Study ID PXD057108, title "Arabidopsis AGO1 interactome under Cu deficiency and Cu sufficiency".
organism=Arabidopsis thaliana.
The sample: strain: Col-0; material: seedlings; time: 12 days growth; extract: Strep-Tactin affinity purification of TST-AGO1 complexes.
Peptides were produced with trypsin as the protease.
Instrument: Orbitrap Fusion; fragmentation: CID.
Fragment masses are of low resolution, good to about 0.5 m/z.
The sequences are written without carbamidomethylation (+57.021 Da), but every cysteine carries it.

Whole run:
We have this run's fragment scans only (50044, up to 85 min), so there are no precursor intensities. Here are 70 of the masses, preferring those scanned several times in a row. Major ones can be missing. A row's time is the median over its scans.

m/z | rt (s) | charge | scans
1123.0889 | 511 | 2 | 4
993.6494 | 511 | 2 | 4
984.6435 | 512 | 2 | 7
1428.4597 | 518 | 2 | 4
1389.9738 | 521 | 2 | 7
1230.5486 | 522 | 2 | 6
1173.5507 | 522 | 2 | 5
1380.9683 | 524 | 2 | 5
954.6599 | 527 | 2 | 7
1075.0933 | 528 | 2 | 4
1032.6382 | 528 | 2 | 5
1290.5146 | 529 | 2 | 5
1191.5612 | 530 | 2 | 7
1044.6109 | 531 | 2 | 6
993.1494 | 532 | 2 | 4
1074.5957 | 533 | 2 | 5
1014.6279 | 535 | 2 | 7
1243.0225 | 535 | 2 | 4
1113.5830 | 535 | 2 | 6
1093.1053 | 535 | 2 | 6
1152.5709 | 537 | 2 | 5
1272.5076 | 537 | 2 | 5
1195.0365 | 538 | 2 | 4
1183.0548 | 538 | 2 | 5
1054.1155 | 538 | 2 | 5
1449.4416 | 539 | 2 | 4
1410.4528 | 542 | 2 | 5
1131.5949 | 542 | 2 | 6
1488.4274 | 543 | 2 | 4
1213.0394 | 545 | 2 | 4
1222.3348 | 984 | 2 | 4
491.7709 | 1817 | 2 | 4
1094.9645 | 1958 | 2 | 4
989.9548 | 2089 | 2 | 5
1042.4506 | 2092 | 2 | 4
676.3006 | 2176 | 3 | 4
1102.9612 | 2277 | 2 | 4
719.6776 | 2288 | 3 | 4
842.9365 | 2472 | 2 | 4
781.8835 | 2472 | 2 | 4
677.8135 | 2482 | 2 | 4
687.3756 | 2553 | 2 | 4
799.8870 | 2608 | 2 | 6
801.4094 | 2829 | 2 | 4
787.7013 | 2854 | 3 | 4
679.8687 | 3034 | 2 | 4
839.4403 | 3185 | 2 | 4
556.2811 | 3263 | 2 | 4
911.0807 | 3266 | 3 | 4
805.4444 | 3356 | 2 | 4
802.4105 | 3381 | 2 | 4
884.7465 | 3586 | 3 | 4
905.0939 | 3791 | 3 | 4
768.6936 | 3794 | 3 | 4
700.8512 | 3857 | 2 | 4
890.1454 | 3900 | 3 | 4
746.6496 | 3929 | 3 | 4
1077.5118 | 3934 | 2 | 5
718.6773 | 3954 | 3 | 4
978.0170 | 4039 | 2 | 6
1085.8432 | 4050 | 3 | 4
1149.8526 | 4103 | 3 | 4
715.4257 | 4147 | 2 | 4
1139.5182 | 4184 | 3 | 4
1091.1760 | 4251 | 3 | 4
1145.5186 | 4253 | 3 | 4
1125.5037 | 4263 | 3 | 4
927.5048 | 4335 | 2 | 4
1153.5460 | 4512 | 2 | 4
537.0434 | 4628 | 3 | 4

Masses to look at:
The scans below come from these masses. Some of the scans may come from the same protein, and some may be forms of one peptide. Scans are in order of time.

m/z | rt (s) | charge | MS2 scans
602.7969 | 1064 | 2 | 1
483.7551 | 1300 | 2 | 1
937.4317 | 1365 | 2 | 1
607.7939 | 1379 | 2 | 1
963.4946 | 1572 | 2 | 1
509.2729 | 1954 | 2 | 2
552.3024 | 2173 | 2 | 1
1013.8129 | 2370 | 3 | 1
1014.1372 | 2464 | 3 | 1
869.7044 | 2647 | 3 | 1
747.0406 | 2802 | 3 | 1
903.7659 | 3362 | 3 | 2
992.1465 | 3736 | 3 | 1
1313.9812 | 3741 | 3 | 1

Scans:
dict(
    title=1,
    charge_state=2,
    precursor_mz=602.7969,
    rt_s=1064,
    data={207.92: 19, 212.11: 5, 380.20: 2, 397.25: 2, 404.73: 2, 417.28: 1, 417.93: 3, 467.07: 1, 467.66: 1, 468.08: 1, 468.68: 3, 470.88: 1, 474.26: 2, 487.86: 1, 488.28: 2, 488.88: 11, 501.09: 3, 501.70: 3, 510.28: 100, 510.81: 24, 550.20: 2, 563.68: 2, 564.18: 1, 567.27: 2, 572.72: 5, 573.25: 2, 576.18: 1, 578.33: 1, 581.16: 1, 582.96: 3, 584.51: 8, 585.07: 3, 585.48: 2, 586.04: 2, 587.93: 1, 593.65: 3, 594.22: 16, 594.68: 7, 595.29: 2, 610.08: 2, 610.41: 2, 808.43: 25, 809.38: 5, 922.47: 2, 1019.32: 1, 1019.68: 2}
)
First choice: ANPNPTPNHSR (99%)
From: La-related protein 1C (LARP1C, Q94K80)
Fragment assignments: b(4) 397.25, y(7)^2 404.73, y(9)^2 510.28, y(5) 610.41, y(7) 808.43, y(7) iso1 809.38, y(8) 922.47

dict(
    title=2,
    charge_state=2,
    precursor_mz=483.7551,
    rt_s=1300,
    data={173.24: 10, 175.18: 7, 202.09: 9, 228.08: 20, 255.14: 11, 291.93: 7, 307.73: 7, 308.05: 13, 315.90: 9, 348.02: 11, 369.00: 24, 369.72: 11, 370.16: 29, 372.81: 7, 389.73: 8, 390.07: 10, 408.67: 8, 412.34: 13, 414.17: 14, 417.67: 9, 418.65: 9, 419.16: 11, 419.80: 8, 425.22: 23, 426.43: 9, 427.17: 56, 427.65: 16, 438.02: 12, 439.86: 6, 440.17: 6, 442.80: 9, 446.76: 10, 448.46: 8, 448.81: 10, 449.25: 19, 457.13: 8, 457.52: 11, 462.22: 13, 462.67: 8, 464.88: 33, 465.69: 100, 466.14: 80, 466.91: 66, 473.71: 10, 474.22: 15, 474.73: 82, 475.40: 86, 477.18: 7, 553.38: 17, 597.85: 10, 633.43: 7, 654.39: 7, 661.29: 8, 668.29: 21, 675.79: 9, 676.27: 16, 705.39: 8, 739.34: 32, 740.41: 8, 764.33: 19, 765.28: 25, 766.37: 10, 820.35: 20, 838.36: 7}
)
First choice: LNADKYSR (99%)
From: Protein disulfide-isomerase 5-2 (PDIL5-2, Q94F09)
Fragment assignments: y(1) 175.18, b(2) 228.08, y(6)^2 370.16, b(4) 414.17, y(3) 425.22, y(7)^2 427.17, p-H2O^2 474.73, y(4) 553.38, y(5) 668.29, b(6) 705.39, y(6) 739.34, y(6) iso1 740.41

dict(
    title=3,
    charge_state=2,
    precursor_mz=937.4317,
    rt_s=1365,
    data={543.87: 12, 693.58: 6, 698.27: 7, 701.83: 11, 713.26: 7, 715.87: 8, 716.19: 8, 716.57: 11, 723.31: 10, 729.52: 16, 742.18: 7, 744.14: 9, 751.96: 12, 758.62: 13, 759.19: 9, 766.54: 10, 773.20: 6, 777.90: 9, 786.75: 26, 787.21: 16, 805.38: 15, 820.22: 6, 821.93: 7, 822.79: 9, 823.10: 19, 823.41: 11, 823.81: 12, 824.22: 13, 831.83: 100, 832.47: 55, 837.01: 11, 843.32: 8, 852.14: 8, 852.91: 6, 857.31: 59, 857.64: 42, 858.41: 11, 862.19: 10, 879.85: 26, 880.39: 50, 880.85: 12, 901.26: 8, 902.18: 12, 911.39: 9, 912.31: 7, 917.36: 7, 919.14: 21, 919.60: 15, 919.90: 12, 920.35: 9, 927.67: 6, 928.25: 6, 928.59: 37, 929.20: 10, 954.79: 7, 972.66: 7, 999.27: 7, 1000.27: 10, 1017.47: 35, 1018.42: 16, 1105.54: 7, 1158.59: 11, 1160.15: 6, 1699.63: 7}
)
First choice: DGEGGGKDGEDPEQSKLR (99%)
From: Protein SUPPRESSOR OF K(+) TRANSPORT GROWTH DEFECT 1 (SKD1, Q9ZNT0)
Fragment assignments: b(8)-H2O 698.27, b(8) 716.19, y(14)^2 758.62, b(9) 773.20, y(15)^2 787.21, y(7) 857.31, y(17)^2 880.39, b(10) 902.18, p-H2O^2 928.59, p-NH3^2 929.20, y(8) 972.66, b(11)-H2O 999.27, b(11)-NH3 1000.27, b(11) 1017.47, b(11) iso1 1018.42, y(10) 1158.59, b(17) 1699.63

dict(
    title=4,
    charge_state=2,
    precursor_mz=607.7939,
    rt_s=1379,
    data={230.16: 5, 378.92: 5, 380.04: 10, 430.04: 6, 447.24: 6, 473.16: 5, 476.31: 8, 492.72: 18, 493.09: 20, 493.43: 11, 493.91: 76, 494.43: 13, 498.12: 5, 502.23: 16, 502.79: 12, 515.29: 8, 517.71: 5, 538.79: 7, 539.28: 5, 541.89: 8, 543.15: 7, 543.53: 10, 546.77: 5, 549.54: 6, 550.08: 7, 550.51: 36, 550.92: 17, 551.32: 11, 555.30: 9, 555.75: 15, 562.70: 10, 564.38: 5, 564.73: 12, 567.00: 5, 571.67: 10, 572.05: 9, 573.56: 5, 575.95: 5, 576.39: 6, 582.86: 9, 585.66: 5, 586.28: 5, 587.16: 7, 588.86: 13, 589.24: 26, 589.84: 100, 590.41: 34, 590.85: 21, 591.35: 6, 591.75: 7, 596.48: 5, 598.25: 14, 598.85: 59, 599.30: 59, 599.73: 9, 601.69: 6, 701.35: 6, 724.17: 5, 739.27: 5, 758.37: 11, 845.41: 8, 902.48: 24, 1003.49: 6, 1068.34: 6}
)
First choice: NPTGSGPQSVDR (99%)
From: La-related protein 1C (LARP1C, Q94K80)
Fragment assignments: y(7)^2 380.04, y(4) 476.31, y(10)-H2O^2 493.43, y(10)^2 502.23, y(11)-H2O^2 541.89, y(11)^2 550.51, y(5)-H2O 586.28, p-H2O^2 598.85, y(6) 701.35, b(8) 739.27, y(7) 758.37, y(8) 845.41, y(9) 902.48, y(10) 1003.49

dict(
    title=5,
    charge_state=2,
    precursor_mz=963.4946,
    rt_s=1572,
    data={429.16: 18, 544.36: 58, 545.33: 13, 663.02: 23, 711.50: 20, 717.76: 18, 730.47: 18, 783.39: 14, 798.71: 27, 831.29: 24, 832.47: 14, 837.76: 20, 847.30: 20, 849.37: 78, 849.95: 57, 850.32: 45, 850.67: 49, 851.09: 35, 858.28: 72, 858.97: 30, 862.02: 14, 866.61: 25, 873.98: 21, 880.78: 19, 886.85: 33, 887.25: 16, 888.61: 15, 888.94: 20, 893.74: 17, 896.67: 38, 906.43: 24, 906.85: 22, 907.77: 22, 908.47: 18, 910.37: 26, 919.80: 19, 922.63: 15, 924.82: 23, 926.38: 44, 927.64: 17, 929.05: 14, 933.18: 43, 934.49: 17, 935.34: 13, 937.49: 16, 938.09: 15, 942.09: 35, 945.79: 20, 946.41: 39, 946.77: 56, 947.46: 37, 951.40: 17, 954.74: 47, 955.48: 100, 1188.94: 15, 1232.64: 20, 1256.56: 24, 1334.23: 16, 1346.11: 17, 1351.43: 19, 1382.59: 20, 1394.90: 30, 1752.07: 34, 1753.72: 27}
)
First choice: NPTGSGPQSVDRADAVAKR (90%)
From: La-related protein 1C (LARP1C, Q94K80)
Fragment assignments: y(5) 544.36, y(5) iso1 545.33, a(8) 711.50, y(7) 730.47, y(17)^2 858.28, y(8) 886.85, y(18)^2 906.85, b(10)-NH3 908.47, p-H2O^2 954.74, b(14) 1382.59, b(18) 1752.07

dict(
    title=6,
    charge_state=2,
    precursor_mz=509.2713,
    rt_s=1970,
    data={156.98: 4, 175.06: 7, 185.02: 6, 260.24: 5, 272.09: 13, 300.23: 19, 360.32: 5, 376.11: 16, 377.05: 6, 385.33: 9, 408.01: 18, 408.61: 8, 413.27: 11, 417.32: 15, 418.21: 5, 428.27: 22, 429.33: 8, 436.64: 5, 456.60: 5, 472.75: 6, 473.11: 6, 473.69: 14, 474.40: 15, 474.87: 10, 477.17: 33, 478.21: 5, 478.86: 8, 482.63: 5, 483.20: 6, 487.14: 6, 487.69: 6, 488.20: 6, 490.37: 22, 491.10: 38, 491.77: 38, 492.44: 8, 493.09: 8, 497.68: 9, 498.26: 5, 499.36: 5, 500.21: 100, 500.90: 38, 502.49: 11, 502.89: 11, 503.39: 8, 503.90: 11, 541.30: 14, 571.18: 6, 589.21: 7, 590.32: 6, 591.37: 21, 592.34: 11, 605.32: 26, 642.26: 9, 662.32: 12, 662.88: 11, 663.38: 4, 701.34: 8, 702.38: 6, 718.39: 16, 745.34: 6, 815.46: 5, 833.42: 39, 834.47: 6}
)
First choice: ALDLQTGGSR (99%)
From: Protein SUPPRESSOR OF QUENCHING 1, chloroplastic (SOQ1, Q8VZ10)
Fragment assignments: y(1) 175.06, b(2) 185.02, a(3) 272.09, b(3) 300.23, y(4) 376.11, y(4) iso1 377.05, a(4) 385.33, b(4) 413.27, y(8)^2 417.32, y(5) 477.17, y(5) iso1 478.21, p-H2O^2 500.21, b(5) 541.30, y(6) 605.32, b(6) 642.26, y(7)-NH3 701.34, y(7) 718.39, y(8) 833.42, y(8) iso1 834.47

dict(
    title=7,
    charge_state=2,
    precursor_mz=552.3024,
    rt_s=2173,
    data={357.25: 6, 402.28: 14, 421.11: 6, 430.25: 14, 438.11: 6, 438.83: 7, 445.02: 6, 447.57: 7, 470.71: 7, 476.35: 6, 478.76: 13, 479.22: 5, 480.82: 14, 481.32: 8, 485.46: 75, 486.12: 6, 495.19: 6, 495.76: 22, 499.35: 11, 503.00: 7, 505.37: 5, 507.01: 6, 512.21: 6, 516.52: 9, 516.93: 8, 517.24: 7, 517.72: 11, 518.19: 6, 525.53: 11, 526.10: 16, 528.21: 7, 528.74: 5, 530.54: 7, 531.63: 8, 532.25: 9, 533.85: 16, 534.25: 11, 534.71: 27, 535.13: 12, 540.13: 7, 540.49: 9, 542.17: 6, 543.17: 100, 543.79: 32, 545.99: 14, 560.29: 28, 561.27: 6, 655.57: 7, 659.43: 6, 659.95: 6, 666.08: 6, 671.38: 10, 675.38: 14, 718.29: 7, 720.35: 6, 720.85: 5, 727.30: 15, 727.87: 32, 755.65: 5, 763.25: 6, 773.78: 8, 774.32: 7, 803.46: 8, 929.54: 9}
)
First choice: not identified

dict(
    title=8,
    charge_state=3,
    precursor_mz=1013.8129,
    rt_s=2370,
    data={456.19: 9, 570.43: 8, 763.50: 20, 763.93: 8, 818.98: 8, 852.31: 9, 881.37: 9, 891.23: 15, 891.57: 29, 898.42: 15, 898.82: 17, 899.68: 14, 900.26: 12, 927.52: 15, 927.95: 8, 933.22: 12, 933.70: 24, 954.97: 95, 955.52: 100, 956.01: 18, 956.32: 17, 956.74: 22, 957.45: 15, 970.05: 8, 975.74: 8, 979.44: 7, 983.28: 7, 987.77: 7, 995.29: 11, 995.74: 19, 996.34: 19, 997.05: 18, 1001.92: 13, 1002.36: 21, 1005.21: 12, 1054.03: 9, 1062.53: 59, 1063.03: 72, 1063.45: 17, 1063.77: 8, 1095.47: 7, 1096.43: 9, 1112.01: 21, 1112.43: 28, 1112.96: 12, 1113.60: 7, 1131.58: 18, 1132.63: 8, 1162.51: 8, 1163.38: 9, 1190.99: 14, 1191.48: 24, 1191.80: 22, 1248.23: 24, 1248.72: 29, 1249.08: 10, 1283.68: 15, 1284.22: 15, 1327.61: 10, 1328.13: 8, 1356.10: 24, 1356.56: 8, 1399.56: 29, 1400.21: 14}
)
First choice: NGASGSANGTVSQPSAQGSFTELPSHNPSPR (90%)
From: La-related protein 1C (LARP1C, Q94K80)
Fragment assignments: y(4) or b(6)-H2O 456.19, y(5) 570.43, y(14)^2 763.50, y(8) 891.57, y(18)^2 954.97, y(20)^2 1062.53, y(21)^2 1112.43, b(13) 1131.58, b(13) iso1 1132.63, y(22)^2 1162.51, y(23)^2 1191.48, y(24)^2 1248.23, y(25)^2 or b(27)-H2O^2 1283.68, y(26)^2 1327.61, y(27)^2 1356.10, y(28)^2 1399.56

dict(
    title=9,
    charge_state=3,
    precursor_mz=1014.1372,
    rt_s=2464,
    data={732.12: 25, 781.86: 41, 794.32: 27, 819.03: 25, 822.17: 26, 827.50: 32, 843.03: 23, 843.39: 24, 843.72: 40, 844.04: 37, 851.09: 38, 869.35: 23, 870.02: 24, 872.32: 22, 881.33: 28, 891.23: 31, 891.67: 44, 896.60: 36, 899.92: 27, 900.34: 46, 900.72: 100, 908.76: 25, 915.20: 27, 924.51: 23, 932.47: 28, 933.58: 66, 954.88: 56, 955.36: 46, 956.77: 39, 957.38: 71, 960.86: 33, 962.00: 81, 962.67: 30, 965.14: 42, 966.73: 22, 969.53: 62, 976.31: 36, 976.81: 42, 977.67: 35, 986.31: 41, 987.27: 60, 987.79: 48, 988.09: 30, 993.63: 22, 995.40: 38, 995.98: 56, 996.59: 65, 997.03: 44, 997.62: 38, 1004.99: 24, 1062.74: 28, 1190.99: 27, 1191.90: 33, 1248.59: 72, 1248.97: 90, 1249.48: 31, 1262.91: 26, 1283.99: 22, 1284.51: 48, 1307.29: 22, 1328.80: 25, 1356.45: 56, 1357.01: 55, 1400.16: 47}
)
Against scan 8, the neutral mass is about 0.97 Da heavier. Recurring here: that scan's y(8), y(18)^2, y(20)^2, y(23)^2 and y(27)^2.
First choice: NGASGSAN(+0.98)GTVSQPSAQGSFTELPSHNPSPR (75%) / N(+0.98)GASGSANGTVSQPSAQGSFTELPSHNPSPR (5%) / none of these (20%)
From: La-related protein 1C (LARP1C, Q94K80), if the peptide is right
Fragment assignments under the best match: y(7) 794.32, y(15)^2 827.50, y(8) 891.67, y(18)^2 955.36, y(29)^3 957.38, y(20)^2 1062.74, y(23)^2 1190.99, y(24)^2 1248.97, y(25)^2 or b(27)-H2O^2 1283.99, y(27)^2 1356.45

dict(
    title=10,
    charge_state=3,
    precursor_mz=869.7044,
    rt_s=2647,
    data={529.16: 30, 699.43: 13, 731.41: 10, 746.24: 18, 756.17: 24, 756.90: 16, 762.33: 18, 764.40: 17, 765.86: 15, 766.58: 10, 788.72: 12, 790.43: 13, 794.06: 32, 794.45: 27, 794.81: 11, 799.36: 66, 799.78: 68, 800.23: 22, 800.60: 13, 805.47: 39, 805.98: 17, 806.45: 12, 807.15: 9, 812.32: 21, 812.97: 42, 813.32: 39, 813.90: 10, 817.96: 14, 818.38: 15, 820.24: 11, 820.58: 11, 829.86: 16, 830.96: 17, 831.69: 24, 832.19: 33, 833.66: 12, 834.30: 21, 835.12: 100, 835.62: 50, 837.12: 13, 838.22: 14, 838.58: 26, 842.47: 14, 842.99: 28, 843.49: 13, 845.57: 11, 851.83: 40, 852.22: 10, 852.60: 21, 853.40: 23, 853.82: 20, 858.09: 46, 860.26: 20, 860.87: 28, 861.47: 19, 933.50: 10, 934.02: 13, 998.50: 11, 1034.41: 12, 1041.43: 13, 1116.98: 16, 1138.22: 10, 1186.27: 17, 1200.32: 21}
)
First choice: no peptide assigned

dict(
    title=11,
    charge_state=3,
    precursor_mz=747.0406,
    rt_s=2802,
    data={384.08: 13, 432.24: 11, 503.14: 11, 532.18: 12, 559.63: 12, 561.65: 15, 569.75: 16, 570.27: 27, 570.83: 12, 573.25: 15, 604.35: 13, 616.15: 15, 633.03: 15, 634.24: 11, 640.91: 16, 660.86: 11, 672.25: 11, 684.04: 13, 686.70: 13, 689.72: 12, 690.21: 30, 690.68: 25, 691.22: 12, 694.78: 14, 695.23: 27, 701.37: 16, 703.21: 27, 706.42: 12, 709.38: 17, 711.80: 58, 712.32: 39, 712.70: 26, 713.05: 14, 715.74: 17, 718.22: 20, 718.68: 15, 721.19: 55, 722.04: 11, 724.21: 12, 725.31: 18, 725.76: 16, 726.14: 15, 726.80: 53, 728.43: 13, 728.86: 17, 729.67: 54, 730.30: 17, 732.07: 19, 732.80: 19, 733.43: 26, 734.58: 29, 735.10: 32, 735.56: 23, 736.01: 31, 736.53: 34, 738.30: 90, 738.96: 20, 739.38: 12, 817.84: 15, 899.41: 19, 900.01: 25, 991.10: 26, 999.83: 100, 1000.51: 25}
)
First choice: LQSIYERLDAMDAETAEKR (99%)
From: ABC transporter F family member 1 (ABCF1, Q9FJH6)
Fragment assignments: y(3) 432.24, y(5) 604.35, b(12)^2 718.68, y(6) 733.43, y(15)^2 899.41, y(17)^2 999.83

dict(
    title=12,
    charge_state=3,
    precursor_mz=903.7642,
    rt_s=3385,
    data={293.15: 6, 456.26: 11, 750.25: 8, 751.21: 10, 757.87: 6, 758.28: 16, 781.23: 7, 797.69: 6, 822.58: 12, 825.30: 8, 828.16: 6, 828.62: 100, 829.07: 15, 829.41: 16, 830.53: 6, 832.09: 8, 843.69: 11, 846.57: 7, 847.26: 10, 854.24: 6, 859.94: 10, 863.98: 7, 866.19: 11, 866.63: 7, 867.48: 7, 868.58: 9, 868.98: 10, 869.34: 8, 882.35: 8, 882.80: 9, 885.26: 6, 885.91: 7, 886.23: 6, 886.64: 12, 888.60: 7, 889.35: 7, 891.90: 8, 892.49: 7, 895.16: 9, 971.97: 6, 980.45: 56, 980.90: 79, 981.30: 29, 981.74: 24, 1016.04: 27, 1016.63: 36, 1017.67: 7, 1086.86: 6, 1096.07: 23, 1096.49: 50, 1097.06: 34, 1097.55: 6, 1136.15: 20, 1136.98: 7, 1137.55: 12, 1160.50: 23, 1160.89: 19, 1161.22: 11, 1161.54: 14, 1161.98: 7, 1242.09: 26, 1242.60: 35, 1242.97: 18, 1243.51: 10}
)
First choice: LLYECAPMSFIVEQAGGKGSDGHSR (90%)
From: Fructose-1,6-bisphosphatase 1, chloroplastic (CFBP1, P25851)
Fragment assignments: y(4) 456.26, b(6) 750.25, y(8)-H2O 825.30, y(23)^3 828.62, b(7) 847.26, y(17)^2 866.63, y(9)-H2O 882.35, y(19)^2 980.90, y(20)^2 1016.04, y(21)^2 1096.49, y(22)^2 1160.50, y(23)^2 1242.09

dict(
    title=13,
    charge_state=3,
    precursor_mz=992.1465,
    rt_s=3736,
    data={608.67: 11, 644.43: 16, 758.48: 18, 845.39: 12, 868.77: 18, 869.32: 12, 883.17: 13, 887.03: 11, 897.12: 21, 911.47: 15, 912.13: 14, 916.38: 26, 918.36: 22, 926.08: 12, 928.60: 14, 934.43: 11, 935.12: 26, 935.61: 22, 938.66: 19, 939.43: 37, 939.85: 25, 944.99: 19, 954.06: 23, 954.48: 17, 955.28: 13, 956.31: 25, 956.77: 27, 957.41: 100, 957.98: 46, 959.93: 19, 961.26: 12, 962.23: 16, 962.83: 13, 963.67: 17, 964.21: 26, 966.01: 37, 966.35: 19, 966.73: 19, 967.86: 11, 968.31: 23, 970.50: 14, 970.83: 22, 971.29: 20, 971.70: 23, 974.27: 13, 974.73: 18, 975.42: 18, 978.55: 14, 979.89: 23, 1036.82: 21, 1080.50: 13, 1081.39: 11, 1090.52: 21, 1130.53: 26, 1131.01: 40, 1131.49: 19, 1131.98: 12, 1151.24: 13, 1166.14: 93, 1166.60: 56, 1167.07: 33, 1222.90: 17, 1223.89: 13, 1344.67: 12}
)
First choice: TAGGPFIATSYDYDAPLDEYGLERQPK (90%)
From: Beta-galactosidase 1 (BGAL1, Q9SCW1)
Fragment assignments: b(7) 644.43, y(13)^2 758.48, b(18)^2 928.60, y(17)^2 1036.82, y(19)^2 1131.01, y(20)^2 1166.14, y(21)^2 1222.90, b(13) or y(23)^2 1344.67

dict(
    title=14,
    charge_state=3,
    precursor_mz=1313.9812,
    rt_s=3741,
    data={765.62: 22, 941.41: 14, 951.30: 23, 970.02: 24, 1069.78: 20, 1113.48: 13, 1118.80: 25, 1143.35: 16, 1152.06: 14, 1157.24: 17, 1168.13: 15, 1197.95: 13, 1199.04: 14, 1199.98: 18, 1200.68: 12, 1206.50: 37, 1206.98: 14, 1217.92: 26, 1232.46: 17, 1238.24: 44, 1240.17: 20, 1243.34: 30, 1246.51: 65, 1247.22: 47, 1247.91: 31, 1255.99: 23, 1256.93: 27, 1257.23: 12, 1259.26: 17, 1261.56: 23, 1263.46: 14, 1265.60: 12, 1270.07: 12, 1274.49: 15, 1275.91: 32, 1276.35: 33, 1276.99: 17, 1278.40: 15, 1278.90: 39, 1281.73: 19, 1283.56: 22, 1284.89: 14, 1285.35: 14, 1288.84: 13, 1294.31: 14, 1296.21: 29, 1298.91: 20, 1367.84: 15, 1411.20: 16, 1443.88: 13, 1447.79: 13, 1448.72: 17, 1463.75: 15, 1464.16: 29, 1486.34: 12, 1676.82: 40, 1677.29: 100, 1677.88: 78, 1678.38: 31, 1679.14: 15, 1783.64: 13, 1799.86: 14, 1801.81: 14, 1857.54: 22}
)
First choice: NLNGSTPQTTSFAQ(+0.98)PSGISLGPDLKEAYIADSESSSIR (20%) / NLNGSTPQTTSFAQPSGISLGPDLKEAYIADSESSSIR with an M+1 precursor (15%) / NLN(+0.98)GSTPQTTSFAQPSGISLGPDLKEAYIADSESSSIR (10%) / none of these (55%)
From: Protein SUPPRESSOR OF QUENCHING 1, chloroplastic (SOQ1, Q8VZ10), if the peptide is right
Fragment assignments under the best match: y(7) 765.62, y(9) 951.30, y(20)^2 1069.78, y(32)^3 1118.80, y(24)^2 1246.51, y(37)^3 1276.35, b(14) 1448.72, y(28)^2 1464.16, b(29)-H2O^2 1486.34, y(32)^2 1677.29, b(35)^2 or y(16) 1783.64, y(35)^2 1799.86

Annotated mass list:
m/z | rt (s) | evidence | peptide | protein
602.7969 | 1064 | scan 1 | ANPNPTPNHSR | LARP1C
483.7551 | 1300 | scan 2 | LNADKYSR | PDIL5-2
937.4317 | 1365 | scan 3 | DGEGGGKDGEDPEQSKLR | SKD1
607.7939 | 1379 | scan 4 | NPTGSGPQSVDR | LARP1C
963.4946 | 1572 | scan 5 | NPTGSGPQSVDRADAVAKR | LARP1C
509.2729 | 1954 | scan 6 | ALDLQTGGSR | SOQ1
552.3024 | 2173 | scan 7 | unknown | -
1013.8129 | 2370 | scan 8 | NGASGSANGTVSQPSAQGSFTELPSHNPSPR | LARP1C
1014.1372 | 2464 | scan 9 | NGASGSAN(+0.98)GTVSQPSAQGSFTELPSHNPSPR (uncertain) | LARP1C, if the peptide is right
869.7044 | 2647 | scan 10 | unknown | -
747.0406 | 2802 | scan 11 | LQSIYERLDAMDAETAEKR | ABCF1
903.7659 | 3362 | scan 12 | LLYECAPMSFIVEQAGGKGSDGHSR | CFBP1
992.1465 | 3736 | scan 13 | TAGGPFIATSYDYDAPLDEYGLERQPK | BGAL1
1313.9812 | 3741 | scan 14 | NLNGSTPQTTSFAQ(+0.98)PSGISLGPDLKEAYIADSESSSIR (only a guess) | SOQ1, if the peptide is right

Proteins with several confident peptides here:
- Scans 1, 4, 5 and 8: 4 peptides of La-related protein 1C (LARP1C, Q94K80). These scans cover residues 190-200, 208-238 and 454-472 of its 523 residues. Scan 9 may belong here too.